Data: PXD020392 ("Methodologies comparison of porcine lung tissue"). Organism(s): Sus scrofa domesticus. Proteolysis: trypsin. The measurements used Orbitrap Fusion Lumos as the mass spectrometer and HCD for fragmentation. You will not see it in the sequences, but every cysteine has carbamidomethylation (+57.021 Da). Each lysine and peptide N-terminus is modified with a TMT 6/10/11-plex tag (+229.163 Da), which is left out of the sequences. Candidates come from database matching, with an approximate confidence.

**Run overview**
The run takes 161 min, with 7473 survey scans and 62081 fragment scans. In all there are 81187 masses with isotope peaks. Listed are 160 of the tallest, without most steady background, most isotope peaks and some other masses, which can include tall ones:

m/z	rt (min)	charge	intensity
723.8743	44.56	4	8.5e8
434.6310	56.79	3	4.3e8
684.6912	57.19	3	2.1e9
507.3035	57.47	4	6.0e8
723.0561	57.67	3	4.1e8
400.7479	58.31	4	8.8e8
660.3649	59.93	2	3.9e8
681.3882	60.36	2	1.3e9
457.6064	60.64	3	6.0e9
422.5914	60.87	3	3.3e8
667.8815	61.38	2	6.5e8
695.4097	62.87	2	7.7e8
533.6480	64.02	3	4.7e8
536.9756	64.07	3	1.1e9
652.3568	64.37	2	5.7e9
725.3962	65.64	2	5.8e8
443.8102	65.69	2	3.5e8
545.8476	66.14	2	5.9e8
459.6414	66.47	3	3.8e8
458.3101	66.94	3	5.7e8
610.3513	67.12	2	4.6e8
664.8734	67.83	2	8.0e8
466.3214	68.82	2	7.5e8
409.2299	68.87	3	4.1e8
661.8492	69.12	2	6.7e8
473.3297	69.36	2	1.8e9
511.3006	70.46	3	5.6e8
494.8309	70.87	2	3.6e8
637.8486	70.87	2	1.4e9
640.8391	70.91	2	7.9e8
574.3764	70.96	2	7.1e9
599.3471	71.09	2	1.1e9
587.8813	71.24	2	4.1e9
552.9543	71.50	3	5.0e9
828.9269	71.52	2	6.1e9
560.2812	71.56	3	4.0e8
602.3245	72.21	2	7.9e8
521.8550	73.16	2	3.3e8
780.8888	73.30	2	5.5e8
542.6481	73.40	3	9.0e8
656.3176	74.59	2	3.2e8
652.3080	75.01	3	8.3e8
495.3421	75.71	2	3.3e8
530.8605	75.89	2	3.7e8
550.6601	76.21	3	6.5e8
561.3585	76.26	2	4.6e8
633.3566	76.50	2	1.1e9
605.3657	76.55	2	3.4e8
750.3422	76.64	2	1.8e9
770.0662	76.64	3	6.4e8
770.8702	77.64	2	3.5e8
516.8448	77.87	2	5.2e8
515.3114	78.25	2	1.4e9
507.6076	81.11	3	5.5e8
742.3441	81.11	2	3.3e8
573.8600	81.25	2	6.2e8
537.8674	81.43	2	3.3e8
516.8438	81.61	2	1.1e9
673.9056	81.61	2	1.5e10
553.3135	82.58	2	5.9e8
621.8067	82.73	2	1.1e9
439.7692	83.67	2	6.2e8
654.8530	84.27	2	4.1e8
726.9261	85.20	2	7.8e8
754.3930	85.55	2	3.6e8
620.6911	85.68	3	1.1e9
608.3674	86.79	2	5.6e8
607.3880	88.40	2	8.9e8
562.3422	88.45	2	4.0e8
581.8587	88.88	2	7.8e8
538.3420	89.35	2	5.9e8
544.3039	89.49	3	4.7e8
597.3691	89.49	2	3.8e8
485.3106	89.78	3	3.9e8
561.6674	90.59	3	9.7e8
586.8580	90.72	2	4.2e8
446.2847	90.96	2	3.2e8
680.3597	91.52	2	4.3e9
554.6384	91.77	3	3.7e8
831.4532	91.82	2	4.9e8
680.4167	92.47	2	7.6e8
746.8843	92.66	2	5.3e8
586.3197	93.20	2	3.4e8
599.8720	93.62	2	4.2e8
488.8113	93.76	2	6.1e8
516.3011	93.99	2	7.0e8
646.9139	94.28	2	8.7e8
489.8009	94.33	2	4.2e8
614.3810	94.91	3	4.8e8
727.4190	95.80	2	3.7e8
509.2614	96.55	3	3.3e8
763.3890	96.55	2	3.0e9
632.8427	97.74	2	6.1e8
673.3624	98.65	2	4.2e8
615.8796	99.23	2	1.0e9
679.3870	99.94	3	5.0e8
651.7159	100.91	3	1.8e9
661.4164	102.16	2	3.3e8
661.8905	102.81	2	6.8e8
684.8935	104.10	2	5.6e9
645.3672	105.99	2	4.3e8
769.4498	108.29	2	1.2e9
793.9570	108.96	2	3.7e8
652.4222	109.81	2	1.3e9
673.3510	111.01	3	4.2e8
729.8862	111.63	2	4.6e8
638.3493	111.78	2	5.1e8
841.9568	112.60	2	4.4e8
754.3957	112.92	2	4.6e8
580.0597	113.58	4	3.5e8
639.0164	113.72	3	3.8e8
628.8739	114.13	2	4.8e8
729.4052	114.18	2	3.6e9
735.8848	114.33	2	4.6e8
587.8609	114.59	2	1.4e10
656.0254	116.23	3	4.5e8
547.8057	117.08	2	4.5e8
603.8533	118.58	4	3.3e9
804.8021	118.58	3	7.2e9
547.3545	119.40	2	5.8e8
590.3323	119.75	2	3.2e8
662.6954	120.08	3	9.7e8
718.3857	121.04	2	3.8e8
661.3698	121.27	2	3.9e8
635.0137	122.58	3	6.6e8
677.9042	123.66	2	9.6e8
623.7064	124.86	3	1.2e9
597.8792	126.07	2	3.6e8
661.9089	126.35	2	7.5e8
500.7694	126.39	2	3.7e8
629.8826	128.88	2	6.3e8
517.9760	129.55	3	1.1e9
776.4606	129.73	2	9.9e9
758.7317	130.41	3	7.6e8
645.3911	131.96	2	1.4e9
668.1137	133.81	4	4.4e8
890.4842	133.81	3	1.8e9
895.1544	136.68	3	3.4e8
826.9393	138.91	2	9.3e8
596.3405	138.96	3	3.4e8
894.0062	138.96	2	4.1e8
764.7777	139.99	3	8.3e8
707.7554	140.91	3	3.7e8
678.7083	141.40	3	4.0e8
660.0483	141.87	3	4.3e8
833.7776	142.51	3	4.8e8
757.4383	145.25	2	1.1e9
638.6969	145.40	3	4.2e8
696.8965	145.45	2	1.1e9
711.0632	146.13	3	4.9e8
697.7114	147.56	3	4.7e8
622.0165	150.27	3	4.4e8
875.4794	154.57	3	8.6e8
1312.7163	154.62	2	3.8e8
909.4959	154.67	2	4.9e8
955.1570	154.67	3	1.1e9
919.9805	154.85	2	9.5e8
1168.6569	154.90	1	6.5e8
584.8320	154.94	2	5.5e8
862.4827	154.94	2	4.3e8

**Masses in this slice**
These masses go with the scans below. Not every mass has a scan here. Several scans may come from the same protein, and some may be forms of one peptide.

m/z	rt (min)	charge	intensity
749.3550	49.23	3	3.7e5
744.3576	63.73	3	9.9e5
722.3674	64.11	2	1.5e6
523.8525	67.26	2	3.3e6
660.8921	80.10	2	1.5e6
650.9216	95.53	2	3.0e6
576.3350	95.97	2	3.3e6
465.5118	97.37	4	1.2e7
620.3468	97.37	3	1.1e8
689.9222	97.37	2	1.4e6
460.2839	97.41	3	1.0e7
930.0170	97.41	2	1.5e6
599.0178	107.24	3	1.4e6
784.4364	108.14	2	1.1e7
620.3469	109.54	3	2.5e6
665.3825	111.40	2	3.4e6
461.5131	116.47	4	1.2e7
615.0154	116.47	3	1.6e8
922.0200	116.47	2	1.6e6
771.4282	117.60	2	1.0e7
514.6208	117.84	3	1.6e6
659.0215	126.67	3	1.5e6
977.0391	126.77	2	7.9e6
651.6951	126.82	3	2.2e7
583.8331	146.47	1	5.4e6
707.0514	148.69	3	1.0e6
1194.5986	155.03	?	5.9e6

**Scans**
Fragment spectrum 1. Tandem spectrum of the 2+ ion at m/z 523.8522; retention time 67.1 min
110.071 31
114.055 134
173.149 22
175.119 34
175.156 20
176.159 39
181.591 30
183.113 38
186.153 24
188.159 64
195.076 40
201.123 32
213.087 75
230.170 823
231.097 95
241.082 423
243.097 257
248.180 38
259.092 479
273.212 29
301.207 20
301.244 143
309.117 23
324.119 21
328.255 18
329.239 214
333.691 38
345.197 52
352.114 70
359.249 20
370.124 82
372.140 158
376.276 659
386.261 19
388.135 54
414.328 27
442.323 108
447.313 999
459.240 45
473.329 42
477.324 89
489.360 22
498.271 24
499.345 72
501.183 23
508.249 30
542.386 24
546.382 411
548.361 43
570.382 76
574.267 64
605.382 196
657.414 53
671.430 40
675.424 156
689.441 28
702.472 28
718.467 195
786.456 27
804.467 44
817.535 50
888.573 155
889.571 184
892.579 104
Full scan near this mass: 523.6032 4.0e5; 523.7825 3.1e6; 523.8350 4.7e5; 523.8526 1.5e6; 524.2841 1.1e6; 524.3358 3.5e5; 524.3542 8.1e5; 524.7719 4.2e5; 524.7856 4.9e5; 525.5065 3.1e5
Proposed sequence: VLGLFLR (25%)
Annotation:
- 175.119: y1
- 230.170: intact tag
- 301.244: a1
- 329.239: b1
- 414.328: a2
- 442.323: b2
- 499.345: b3
- 548.361: y4
- 605.382: y5
- 718.467: y6

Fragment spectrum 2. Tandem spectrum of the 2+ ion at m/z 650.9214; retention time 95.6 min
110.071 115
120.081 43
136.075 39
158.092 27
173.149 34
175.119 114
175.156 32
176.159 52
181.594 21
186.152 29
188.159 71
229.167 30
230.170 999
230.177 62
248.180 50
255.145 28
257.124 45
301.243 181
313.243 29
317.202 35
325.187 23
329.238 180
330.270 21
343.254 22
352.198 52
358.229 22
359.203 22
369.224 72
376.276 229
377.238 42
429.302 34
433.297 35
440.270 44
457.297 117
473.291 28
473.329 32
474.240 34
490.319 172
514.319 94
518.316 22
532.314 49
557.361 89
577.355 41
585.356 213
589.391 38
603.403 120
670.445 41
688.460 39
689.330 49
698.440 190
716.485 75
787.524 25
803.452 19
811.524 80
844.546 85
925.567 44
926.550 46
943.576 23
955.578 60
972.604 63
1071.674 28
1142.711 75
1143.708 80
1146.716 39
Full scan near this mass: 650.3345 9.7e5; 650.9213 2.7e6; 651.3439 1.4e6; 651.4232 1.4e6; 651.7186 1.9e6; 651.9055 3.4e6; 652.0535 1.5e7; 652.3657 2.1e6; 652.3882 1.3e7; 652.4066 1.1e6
Proposed sequence: VQGALLNK (99%)
Annotation:
- 230.170: intact tag
- 257.124: int. QGA
- 301.243: a1
- 329.238: b1
- 376.276: y1
- 429.302: a2
- 440.270: b2-NH3
- 457.297: b2
- 473.291: y2-NH3
- 490.319: y2
- 514.319: b3
- 557.361: a4
- 585.356: b4
- 603.403: y3
- 670.445: a5
- 698.440: b5
- 716.485: y4
- 787.524: y5
- 811.524: b6
- 844.546: y6
- 925.567: b7
- 955.578: y7-NH3
- 972.604: y7

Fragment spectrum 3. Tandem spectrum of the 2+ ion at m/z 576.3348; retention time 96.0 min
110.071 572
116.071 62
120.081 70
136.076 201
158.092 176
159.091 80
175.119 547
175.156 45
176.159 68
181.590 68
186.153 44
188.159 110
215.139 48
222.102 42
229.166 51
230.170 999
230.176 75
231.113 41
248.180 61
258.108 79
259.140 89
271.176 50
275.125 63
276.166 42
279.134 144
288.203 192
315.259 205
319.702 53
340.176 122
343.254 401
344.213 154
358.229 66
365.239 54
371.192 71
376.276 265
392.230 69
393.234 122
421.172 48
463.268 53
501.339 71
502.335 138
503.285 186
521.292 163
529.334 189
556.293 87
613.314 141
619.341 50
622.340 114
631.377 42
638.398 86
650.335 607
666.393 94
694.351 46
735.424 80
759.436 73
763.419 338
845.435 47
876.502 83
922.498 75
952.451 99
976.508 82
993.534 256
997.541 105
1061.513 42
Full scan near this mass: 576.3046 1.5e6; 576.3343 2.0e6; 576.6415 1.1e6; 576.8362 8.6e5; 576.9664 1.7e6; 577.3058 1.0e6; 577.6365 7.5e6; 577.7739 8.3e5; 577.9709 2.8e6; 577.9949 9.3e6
Proposed sequence: YQELLTR (99%)
Annotation:
- 136.076: Imm-Y
- 158.092: y1-NH3
- 175.119: y1
- 230.170: intact tag
- 259.140: y2-NH3
- 276.166: y2
- 365.239: a1
- 371.192: int. QEL
- 393.234: b1
- 502.335: y4
- 503.285: b2-H2O
- 521.292: b2
- 622.340: a3
- 631.377: y5
- 650.335: b3
- 735.424: a4
- 759.436: y6
- 763.419: b4
- 876.502: b5

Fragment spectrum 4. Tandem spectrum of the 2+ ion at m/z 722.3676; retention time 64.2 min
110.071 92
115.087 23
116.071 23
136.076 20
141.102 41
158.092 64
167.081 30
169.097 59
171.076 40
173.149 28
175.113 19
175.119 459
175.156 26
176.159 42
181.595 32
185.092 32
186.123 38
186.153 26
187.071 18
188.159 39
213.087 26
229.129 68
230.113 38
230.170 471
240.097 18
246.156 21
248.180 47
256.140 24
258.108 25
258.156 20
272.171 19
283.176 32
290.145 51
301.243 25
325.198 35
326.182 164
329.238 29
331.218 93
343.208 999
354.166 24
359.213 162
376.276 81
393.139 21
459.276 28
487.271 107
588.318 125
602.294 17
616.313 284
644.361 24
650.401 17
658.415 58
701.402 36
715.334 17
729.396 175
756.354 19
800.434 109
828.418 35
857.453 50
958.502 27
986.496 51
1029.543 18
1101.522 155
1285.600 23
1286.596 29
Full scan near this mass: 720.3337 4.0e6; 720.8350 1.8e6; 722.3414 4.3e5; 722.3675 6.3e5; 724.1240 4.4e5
Proposed sequence: EQELAGEDPAR (99%)
Annotation:
- 141.102: int. PA-CO
- 158.092: y1-NH3
- 169.097: int. PA
- 175.119: y1
- 185.092: int. DP-CO
- 187.071: int. GE
- 213.087: int. DP
- 229.129: y2-NH3
- 230.113: int. QE-CO
- 230.170: intact tag
- 240.097: int. QE-H2O
- 246.156: y2
- 258.108: int. QE
- 325.198: y3-H2O
- 326.182: y3-NH3
- 331.218: a1
- 343.208: y3
- 359.213: b1
- 459.276: a2
- 487.271: b2
- 588.318: a3
- 616.313: b3
- 701.402: a4
- 715.334: y7
- 729.396: b4
- 800.434: b5
- 828.418: y8
- 857.453: b6
- 958.502: a7
- 986.496: b7
- 1101.522: b8

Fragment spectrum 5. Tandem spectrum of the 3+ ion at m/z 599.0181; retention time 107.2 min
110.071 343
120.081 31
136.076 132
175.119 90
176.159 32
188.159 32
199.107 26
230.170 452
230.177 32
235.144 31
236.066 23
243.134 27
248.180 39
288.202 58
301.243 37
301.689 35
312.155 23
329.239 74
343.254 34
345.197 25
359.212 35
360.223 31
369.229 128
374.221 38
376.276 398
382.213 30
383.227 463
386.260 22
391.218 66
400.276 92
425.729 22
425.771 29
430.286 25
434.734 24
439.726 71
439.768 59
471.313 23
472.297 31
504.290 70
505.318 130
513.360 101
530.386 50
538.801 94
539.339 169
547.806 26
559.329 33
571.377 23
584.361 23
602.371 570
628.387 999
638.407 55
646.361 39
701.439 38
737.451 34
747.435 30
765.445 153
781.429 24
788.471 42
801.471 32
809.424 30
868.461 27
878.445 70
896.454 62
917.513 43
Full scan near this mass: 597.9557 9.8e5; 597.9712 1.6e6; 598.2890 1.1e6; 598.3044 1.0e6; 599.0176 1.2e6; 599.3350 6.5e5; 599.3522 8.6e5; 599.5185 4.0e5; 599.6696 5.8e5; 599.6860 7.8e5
Proposed sequence: VALDHLESVPEK (99%)
Annotation:
- 110.071: Imm-H
- 230.170: intact tag
- 243.134: int. LE
- 301.243: a1
- 301.689: y3++
- 329.239: b1
- 374.221: b5-H2O++
- 376.276: y1
- 383.227: b5++
- 400.276: b2
- 439.768: b6++
- 504.290: b7++
- 505.318: y2
- 513.360: b3
- 538.801: b8-H2O++
- 547.806: b8++
- 584.361: y3-H2O
- 602.371: y3
- 628.387: b4
- 701.439: y4
- 737.451: a5
- 747.435: b5-H2O
- 765.445: b5
- 788.471: y5
- 917.513: y6

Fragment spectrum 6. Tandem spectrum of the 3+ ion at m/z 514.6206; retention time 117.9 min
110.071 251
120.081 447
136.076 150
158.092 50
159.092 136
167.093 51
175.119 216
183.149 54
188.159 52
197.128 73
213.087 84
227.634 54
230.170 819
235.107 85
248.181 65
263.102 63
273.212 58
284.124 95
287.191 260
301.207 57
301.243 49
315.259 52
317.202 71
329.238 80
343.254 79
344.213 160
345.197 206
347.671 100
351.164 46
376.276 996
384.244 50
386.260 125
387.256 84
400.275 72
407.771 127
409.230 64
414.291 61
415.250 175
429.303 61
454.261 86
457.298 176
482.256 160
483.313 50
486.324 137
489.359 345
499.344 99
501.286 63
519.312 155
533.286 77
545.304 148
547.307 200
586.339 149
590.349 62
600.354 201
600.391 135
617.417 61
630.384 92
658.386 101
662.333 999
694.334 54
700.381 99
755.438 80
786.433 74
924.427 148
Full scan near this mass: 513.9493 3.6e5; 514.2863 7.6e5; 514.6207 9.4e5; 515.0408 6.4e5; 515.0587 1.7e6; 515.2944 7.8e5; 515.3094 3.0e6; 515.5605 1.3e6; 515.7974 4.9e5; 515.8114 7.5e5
Proposed sequence: NLENSPLGEALR (90%)
Annotation:
- 158.092: y1-NH3
- 175.119: y1
- 230.170: intact tag
- 344.213: b1
- 429.303: a2
- 457.298: b2
- 545.304: y5
- 586.339: b3
- 658.386: y6
- 700.381: b4
- 755.438: y7
Looks chimeric with: GPYDFDQIK, charge 3, m/z 514.29; its peaks: y1 376.276, b2 384.244, y2 489.359, b3 547.307, y3 617.417, b4 662.333, b6 924.427

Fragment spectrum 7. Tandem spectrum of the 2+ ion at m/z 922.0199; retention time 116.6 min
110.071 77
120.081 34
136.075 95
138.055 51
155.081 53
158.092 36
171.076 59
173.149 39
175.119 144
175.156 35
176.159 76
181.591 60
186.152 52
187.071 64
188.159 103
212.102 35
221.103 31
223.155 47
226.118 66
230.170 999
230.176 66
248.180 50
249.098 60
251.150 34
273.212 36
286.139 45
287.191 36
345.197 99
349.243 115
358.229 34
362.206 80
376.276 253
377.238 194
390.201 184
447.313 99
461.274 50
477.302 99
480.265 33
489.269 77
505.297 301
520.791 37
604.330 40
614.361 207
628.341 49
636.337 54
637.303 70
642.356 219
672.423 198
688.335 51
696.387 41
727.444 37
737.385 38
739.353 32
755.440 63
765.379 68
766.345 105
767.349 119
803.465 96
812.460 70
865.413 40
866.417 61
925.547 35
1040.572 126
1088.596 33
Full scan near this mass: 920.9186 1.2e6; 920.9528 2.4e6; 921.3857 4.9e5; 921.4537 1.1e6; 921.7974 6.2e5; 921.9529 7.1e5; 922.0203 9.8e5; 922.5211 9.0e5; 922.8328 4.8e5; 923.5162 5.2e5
Proposed sequence: FQHLGLDMPQAK (90%)
Annotation:
- 110.071: Imm-H
- 120.081: Imm-F
- 230.170: intact tag
- 286.139: int. GLD
- 349.243: a1
- 376.276: y1
- 377.238: b1
- 447.313: y2
- 477.302: a2
- 505.297: b2
- 520.791: b7++
- 614.361: a3
- 642.356: b3
- 672.423: y4
- 727.444: a4
- 755.440: b4
- 803.465: y5
- 812.460: b5
- 925.547: b6
- 1040.572: b7
- 1088.596: y8

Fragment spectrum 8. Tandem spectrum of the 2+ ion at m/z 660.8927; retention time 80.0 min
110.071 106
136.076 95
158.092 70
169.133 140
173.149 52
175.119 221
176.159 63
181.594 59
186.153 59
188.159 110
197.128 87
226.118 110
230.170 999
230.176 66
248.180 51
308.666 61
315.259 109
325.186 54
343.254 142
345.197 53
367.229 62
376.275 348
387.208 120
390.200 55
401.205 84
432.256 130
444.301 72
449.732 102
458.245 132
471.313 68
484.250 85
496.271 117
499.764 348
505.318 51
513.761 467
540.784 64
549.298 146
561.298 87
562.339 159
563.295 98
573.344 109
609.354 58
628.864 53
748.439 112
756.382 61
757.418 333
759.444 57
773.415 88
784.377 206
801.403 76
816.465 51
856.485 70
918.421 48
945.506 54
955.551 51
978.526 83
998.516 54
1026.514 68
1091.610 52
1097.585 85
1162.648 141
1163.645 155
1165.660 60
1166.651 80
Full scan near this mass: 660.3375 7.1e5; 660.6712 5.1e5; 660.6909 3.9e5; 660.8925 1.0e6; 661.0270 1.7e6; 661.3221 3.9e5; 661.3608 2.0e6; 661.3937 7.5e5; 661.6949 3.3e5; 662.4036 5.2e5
Proposed sequence: LTESVGEK (99%)
Annotation:
- 230.170: intact tag
- 315.259: a1
- 343.254: b1
- 376.275: y1
- 444.301: b2
- 505.318: y2
- 562.339: y3
- 573.344: b3
- 748.439: y5
- 759.444: b5
- 816.465: b6
- 945.506: b7
- 978.526: y7
Looks chimeric with: DRDGQPQVVPVEGSLR, charge 3, m/z 661.03; its peaks: y1 175.119, y4 432.256, y5 561.298, y7 757.418, b5 801.403, y8 856.485, y9 955.551, b7 1026.514

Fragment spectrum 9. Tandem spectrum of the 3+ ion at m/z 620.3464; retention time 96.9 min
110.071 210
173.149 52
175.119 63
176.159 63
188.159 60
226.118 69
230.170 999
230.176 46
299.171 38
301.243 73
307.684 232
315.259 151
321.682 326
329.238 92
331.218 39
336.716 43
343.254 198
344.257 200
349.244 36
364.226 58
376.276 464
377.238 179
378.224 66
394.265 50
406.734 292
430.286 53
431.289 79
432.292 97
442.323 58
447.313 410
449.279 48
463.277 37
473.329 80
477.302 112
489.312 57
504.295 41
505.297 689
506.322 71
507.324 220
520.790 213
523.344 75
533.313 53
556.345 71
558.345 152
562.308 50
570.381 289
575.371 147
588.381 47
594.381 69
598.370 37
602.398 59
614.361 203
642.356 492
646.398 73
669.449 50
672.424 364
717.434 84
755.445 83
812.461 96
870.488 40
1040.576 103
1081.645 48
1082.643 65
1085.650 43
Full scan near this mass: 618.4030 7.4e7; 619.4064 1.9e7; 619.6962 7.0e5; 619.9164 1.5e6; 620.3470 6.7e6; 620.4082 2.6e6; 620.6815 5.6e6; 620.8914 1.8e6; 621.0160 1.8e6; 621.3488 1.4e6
Relative to scan 7, this peptide measures about 15.99 Da heavier. Recurring here: that scan's b3, b4, b5, b7, b7++, y1, y2 and y4.
Proposed sequence: FQHLGLDM[+15.9949]PQAK (90%)
Annotation:
- 110.071: Imm-H
- 226.118: int. PQ
- 230.170: intact tag
- 321.682: b3++
- 336.716: y4++
- 349.244: a1
- 376.276: y1
- 377.238: b1
- 378.224: b4++
- 406.734: b5++
- 430.286: y2-NH3
- 447.313: y2
- 463.277: b6++
- 477.302: a2
- 505.297: b2
- 520.790: b7++
- 558.345: y3-NH3
- 575.371: y3
- 614.361: a3
- 642.356: b3
- 672.424: y4
- 755.445: b4
- 812.461: b5
- 870.488: y6-CH4SO
- 1040.576: b7

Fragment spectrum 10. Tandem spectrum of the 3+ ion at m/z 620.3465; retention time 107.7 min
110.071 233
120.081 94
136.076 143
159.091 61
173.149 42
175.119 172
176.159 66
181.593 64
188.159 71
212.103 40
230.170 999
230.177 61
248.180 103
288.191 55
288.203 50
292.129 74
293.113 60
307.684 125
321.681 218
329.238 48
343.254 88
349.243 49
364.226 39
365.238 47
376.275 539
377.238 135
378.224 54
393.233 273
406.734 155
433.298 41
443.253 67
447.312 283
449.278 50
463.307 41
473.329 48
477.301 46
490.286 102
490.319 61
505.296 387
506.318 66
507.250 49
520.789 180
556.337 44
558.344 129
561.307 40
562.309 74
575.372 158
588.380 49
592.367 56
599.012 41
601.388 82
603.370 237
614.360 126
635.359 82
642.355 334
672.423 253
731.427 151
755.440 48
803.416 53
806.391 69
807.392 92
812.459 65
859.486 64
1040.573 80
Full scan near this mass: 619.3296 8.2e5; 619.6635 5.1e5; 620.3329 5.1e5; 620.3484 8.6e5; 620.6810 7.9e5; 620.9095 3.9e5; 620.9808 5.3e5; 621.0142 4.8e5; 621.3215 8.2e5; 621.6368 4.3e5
The same precursor as scan 9, but 11 min later. Shared peaks include that scan's b5, b5++, b7, b7++, y1, y2, y3 and y4.
Proposed sequence: FQHLGLDM[+15.9949]PQAK (90%)
Annotation:
- 110.071: Imm-H
- 120.081: Imm-F
- 230.170: intact tag
- 288.191: y3++
- 321.681: b3++
- 349.243: a1
- 376.275: y1
- 377.238: b1
- 378.224: b4++
- 406.734: b5++
- 447.312: y2
- 477.301: a2
- 505.296: b2
- 520.789: b7++
- 558.344: y3-NH3
- 575.372: y3
- 599.012: precursor-CH4SO+++
- 614.360: a3
- 642.355: b3
- 672.423: y4
- 755.440: b4
- 812.459: b5
- 1040.573: b7

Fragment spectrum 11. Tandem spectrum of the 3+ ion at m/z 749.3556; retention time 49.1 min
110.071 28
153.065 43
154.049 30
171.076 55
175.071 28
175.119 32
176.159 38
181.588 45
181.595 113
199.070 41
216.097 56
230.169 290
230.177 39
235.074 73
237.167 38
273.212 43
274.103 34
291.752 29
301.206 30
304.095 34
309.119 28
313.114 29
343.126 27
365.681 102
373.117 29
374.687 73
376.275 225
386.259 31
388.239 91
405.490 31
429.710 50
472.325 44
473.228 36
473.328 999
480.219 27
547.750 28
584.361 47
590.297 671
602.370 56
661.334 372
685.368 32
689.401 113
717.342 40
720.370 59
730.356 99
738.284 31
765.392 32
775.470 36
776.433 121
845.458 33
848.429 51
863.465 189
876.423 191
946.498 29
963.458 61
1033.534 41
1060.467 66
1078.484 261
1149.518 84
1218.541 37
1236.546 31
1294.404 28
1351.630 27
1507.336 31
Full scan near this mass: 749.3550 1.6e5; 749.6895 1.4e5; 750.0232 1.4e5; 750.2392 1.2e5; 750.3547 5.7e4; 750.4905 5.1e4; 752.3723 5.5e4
Proposed sequence: ASSDASQSDASM[+15.9949]SSSEPK (99%)
Annotation:
- 175.071: int. SS
- 216.097: int. SQ
- 230.169: intact tag
- 235.074: int. SM[+15.9949]
- 237.167: y2++
- 273.212: a1
- 274.103: int. SDA
- 301.206: b1
- 376.275: y1
- 388.239: b2
- 473.328: y2
- 584.361: y3-H2O
- 590.297: b4
- 602.370: y3
- 661.334: b5
- 689.401: y4
- 730.356: b6-H2O
- 776.433: y5
- 845.458: y6-H2O
- 848.429: a7
- 863.465: y6
- 876.423: b7
- 946.498: y7-CH4SO
- 963.458: b8
- 1033.534: y8-CH4SO
- 1060.467: b9-H2O
- 1078.484: b9
- 1149.518: b10
- 1218.541: b11-H2O
- 1236.546: b11

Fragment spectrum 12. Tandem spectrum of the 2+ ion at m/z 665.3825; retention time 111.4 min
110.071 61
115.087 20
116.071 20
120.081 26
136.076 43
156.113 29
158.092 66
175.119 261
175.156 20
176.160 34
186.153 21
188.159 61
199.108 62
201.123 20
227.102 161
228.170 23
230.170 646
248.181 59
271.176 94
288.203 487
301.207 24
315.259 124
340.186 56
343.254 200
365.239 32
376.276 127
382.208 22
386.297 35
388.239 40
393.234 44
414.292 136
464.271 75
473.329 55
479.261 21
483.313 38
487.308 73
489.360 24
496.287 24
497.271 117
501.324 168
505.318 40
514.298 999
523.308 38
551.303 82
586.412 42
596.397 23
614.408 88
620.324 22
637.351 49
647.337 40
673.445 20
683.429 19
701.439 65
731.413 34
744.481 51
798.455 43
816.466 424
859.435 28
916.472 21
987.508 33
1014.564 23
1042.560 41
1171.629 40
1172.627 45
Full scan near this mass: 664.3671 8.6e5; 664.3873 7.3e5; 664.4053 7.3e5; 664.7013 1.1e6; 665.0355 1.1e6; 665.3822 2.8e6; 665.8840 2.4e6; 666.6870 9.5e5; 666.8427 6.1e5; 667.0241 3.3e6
Proposed sequence: LASLSDPELR (99%)
Annotation:
- 158.092: y1-NH3
- 175.119: y1
- 199.108: int. PE-CO
- 201.123: int. SL
- 227.102: int. PE
- 230.170: intact tag
- 271.176: y2-NH3
- 288.203: y2
- 315.259: a1
- 340.186: int. PEL
- 343.254: b1
- 386.297: a2
- 414.292: b2
- 473.329: a3
- 483.313: b3-H2O
- 496.287: y4-H2O
- 497.271: y4-NH3
- 501.324: b3
- 514.298: y4
- 586.412: a4
- 596.397: b4-H2O
- 614.408: b4
- 673.445: a5
- 683.429: b5-H2O
- 701.439: b5
- 798.455: b6-H2O
- 816.466: b6
- 916.472: y8
- 987.508: y9
- 1014.564: a8
- 1042.560: b8

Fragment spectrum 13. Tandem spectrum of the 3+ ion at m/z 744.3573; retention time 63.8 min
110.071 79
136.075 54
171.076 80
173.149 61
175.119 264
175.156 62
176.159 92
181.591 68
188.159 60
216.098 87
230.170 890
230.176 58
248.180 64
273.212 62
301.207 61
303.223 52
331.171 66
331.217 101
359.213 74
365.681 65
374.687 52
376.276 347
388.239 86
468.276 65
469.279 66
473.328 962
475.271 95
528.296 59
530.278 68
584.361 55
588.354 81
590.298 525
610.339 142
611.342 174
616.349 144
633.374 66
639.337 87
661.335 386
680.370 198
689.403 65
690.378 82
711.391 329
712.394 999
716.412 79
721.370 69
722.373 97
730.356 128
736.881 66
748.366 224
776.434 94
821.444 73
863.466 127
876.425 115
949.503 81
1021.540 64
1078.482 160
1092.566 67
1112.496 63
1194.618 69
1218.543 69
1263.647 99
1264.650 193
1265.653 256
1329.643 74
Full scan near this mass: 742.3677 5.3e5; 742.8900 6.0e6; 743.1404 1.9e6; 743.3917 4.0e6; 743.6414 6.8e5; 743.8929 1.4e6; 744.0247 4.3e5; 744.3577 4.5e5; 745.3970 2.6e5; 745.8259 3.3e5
Proposed sequence: ASSDASQSDASMSSSEPK selected as M+1 (99%)
Annotation:
- 230.170: intact tag
- 273.212: a1
- 301.207: b1
- 376.276: y1
- 388.239: b2
- 473.328: y2
- 475.271: b3
- 584.361: y3-H2O
- 590.298: b4
- 661.335: b5
- 689.403: y4
- 730.356: b6-H2O
- 748.366: b6
- 776.434: y5
- 863.466: y6
- 876.425: b7
- 1078.482: b9
- 1218.543: b11-H2O

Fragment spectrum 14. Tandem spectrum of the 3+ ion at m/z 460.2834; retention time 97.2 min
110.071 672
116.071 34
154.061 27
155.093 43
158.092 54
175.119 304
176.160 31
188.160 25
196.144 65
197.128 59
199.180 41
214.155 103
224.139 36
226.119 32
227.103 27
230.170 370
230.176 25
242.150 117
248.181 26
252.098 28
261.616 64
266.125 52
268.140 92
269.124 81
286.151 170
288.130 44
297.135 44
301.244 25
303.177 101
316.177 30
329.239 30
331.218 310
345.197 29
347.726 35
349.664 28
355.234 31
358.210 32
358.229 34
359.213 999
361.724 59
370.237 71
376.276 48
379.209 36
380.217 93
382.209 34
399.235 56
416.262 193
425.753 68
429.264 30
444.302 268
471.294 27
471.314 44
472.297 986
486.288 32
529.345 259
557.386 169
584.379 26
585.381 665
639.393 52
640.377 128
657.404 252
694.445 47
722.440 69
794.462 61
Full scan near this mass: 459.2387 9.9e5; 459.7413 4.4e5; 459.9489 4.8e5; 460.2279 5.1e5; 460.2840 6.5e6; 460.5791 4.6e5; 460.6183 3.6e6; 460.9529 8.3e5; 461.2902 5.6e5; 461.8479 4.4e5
Proposed sequence: ELLHQIIQR (99%)
Annotation:
- 110.071: Imm-H
- 158.092: y1-NH3
- 175.119: y1
- 214.155: int. QI-CO
- 230.170: intact tag
- 242.150: int. QI
- 266.125: int. HQ
- 286.151: y2-NH3
- 303.177: y2
- 331.218: a1
- 355.234: int. QII
- 359.213: b1
- 361.724: b4++
- 379.209: int. LHQ
- 399.235: y3-NH3
- 416.262: y3
- 425.753: b5++
- 444.302: a2
- 472.297: b2
- 529.345: y4
- 557.386: a3
- 585.381: b3
- 640.377: y5-NH3
- 657.404: y5
- 694.445: a4
- 722.440: b4
- 794.462: y6

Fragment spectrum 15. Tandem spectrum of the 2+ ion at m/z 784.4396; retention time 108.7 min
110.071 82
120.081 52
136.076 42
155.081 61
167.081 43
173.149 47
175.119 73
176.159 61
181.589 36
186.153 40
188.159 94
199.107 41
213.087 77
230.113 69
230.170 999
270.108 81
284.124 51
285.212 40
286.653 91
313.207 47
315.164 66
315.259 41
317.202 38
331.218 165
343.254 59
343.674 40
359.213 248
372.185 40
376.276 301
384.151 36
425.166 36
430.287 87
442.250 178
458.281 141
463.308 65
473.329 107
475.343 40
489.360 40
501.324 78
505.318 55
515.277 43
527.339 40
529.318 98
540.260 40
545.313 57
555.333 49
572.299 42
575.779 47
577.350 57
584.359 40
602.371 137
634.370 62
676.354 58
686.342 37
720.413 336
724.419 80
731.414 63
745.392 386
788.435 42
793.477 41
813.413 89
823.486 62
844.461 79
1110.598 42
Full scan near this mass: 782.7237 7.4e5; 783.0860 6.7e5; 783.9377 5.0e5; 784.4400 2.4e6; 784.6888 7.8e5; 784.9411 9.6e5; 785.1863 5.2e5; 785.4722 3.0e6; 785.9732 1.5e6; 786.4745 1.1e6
Proposed sequence: EVATDVFNSK (99%)
Annotation:
- 120.081: Imm-F
- 230.170: intact tag
- 331.218: a1
- 359.213: b1
- 376.276: y1
- 430.287: a2
- 458.281: b2
- 463.308: y2
- 501.324: a3
- 529.318: b3
- 577.350: y3
- 724.419: y4
- 745.392: b5
- 823.486: y5
- 844.461: b6
- 1110.598: y8

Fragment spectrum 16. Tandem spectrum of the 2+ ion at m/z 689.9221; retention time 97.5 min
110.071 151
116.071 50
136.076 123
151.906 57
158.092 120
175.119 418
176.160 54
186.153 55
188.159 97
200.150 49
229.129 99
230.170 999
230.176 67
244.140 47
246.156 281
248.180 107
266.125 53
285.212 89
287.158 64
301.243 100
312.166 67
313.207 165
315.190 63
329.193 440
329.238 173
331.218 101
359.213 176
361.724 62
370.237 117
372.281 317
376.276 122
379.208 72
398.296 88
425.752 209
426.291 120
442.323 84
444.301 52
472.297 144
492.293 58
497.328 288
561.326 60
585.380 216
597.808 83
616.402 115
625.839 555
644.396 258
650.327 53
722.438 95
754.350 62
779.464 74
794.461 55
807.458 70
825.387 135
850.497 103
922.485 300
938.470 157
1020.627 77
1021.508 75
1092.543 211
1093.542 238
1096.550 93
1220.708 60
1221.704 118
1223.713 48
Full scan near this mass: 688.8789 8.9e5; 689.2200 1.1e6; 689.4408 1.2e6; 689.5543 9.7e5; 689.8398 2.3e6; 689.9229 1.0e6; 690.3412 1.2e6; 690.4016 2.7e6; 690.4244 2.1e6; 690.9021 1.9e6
The same neutral mass as scan 14, in a different charge state and at about the same time. Shared peaks include that scan's b1, b2, b3, b4, b4++, b5++, y1 and y6.
Proposed sequence: ELLHQIIQR (99%)
Annotation:
- 110.071: Imm-H
- 158.092: y1-NH3
- 175.119: y1
- 230.170: intact tag
- 331.218: a1
- 359.213: b1
- 361.724: b4++
- 379.208: int. LHQ
- 425.752: b5++
- 444.301: a2
- 472.297: b2
- 492.293: int. LLHQ
- 585.380: b3
- 722.438: b4
- 794.461: y6
- 850.497: b5
- 1020.627: y8

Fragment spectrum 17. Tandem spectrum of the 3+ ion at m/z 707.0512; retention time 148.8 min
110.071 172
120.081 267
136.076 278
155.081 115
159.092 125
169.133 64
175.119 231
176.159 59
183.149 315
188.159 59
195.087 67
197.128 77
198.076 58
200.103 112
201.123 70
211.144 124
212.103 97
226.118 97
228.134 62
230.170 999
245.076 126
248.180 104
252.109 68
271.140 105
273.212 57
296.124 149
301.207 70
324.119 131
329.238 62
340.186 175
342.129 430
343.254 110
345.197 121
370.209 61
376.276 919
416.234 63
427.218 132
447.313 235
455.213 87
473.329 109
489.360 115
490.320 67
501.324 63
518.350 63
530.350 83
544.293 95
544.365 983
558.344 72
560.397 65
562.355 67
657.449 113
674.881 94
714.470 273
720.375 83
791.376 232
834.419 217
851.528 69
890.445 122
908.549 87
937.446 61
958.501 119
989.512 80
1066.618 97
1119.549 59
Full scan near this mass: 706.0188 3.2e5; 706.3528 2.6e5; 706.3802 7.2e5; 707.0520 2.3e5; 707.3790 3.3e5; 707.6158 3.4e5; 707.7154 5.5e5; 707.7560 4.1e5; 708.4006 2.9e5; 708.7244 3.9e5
Proposed sequence: none found

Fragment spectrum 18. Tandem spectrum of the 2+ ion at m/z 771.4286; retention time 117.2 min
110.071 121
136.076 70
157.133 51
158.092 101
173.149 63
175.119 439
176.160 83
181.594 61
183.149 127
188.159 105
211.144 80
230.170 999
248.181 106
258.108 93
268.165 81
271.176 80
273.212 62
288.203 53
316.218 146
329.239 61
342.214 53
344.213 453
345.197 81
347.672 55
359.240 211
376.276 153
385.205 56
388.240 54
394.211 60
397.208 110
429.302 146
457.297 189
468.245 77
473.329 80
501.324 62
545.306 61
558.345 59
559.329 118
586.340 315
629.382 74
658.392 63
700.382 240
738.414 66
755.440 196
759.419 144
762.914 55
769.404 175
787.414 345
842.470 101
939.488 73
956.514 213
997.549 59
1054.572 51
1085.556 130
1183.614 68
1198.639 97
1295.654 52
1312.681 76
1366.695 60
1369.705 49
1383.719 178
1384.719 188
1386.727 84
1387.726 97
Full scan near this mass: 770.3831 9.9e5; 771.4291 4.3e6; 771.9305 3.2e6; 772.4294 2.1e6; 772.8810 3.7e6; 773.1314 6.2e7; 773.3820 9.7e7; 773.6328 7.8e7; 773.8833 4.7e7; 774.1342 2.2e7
Same neutral mass as scan 6, at another charge. Shared peaks include scan 6's b1, b2, b3, b4, y1, y5, y6 and y7.
Proposed sequence: NLENSPLGEALR (99%)
Annotation:
- 158.092: y1-NH3
- 175.119: y1
- 183.149: int. PL-CO
- 211.144: int. PL
- 230.170: intact tag
- 258.108: int. GEA
- 268.165: int. PLG
- 271.176: y2-NH3
- 288.203: y2
- 316.218: a1
- 342.214: y3-NH3
- 344.213: b1
- 359.240: y3
- 397.208: int. PLGE
- 429.302: a2
- 457.297: b2
- 468.245: int. PLGEA
- 545.306: y5
- 558.345: a3
- 586.340: b3
- 658.392: y6
- 700.382: b4
- 738.414: y7-NH3
- 755.440: y7
- 759.419: a5
- 762.914: precursor-NH3++
- 769.404: b5-H2O
- 787.414: b5
- 842.470: y8
- 939.488: y9-NH3
- 956.514: y9
- 997.549: b7
- 1054.572: b8
- 1085.556: y10
- 1183.614: b9
- 1198.639: y11

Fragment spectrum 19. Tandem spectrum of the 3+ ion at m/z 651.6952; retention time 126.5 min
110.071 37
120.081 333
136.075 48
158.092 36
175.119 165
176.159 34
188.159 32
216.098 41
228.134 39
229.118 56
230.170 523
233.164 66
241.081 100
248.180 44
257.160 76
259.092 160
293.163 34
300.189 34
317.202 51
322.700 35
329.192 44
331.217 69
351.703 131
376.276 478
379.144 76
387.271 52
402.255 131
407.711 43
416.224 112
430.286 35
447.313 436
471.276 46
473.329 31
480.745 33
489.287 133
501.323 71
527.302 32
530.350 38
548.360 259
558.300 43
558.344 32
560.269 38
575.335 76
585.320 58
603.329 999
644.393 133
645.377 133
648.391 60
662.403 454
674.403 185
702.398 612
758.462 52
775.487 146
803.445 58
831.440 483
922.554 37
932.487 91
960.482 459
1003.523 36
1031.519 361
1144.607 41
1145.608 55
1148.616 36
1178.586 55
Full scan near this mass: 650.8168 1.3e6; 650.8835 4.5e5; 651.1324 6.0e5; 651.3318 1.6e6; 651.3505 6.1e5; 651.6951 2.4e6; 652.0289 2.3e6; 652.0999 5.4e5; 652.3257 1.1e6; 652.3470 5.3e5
Proposed sequence: TASNVEEAFINTAK (99%)
Annotation:
- 120.081: Imm-F
- 216.098: int. NT
- 228.134: int. IN
- 229.118: int. VE
- 230.170: intact tag
- 241.081: int. EE-H2O
- 259.092: int. EE
- 322.700: y4-H2O++
- 331.217: b1
- 376.276: y1
- 402.255: b2
- 430.286: y2-NH3
- 447.313: y2
- 471.276: b3-H2O
- 489.287: b3
- 530.350: y3-H2O
- 548.360: y3
- 575.335: a4
- 585.320: b4-H2O
- 603.329: b4
- 644.393: y4-H2O
- 645.377: y4-NH3
- 662.403: y4
- 674.403: a5
- 702.398: b5
- 758.462: y5-NH3
- 775.487: y5
- 803.445: a6
- 831.440: b6
- 922.554: y6
- 932.487: a7
- 960.482: b7
- 1003.523: a8
- 1031.519: b8
- 1178.586: b9

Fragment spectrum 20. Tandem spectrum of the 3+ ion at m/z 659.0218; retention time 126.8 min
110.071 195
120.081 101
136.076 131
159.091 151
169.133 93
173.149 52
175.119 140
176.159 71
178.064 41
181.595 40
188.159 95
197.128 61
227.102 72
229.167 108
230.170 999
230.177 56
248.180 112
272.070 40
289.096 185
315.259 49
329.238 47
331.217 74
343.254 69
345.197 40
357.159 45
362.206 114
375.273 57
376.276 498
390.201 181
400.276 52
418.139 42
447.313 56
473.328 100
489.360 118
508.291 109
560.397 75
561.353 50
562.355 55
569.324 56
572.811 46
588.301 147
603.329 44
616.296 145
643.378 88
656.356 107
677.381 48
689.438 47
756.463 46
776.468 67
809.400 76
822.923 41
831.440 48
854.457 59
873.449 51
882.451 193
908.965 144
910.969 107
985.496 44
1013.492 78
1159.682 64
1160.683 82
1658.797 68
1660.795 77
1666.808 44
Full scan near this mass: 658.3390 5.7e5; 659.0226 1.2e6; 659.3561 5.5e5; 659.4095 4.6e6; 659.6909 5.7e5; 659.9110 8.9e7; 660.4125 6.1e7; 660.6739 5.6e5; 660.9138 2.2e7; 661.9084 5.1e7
Proposed sequence: PGANSPEMWSEAIK (90%)
Annotation:
- 159.091: Imm-W
- 230.170: intact tag
- 376.276: y1
- 489.360: y2
- 560.397: y3
- 569.324: b4
- 656.356: b5
- 689.438: y4
- 776.468: y5
- 854.457: a7
- 882.451: b7
- 985.496: a8
- 1013.492: b8

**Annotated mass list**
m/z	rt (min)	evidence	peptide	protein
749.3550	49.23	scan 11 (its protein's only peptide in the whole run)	ASSDASQSDASM[+15.9949]SSSEPK	CEP43 (rests on one peptide)
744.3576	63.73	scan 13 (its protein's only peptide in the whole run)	ASSDASQSDASMSSSEPK selected as M+1	CEP43 (rests on one peptide)
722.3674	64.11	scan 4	EQELAGEDPAR	Adhesion G protein-coupled receptor F5 isoform X1 (A0A480KJ55)
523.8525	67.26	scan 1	VLGLFLR (only a guess)	Olfactory receptor (A0A4X1V7D5), if the peptide is right
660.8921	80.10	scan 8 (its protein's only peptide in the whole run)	LTESVGEK	UBXN6 (rests on one peptide)
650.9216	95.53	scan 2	VQGALLNK	Adhesion G protein-coupled receptor F5 isoform X1 (A0A480KJ55)
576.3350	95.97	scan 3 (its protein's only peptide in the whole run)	YQELLTR	TBC1D2 (rests on one peptide)
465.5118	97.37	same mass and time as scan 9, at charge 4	FQHLGLDM[+15.9949]PQAK	Serum deprivation-response protein (A0A8D0IRC1)
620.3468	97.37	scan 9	FQHLGLDM[+15.9949]PQAK	Serum deprivation-response protein (A0A8D0IRC1)
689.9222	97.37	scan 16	ELLHQIIQR	TNFAIP8
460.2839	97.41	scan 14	ELLHQIIQR	TNFAIP8
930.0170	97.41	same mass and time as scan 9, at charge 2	FQHLGLDM[+15.9949]PQAK	Serum deprivation-response protein (A0A8D0IRC1)
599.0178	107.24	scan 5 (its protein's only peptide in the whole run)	VALDHLESVPEK	CEP128 (rests on one peptide)
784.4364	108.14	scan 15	EVATDVFNSK	TNFAIP8
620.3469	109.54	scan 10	FQHLGLDM[+15.9949]PQAK	Serum deprivation-response protein (A0A8D0IRC1)
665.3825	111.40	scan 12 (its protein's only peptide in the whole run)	LASLSDPELR	Integrator complex subunit 2 (A0A4X1SSL4) (rests on one peptide)
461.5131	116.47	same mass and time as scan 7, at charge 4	FQHLGLDMPQAK	Serum deprivation-response protein (A0A8D0IRC1)
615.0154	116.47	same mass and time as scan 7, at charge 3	FQHLGLDMPQAK	Serum deprivation-response protein (A0A8D0IRC1)
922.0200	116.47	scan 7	FQHLGLDMPQAK	Serum deprivation-response protein (A0A8D0IRC1)
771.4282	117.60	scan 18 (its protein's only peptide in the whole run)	NLENSPLGEALR	OCIAD1 (rests on one peptide)
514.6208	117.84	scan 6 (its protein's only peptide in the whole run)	NLENSPLGEALR	OCIAD1 (rests on one peptide)
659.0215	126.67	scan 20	PGANSPEMWSEAIK	-
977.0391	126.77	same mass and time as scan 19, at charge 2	TASNVEEAFINTAK	RAB2A
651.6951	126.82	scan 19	TASNVEEAFINTAK	RAB2A
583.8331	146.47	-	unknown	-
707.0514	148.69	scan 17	unknown	-
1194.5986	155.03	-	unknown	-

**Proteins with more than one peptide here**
- Scans 2 and 4: 2 peptides of Adhesion G protein-coupled receptor F5 isoform X1 (A0A480KJ55). These scans cover residues 38-48 and 1309-1316 of its 1382 residues.
- Scans 14, 15 and 16: 2 peptides of Tumor necrosis factor alpha-induced protein 8 (TNFAIP8, A0A4X1U9F7). These scans cover residues 24-33 and 151-159 of its 212 residues.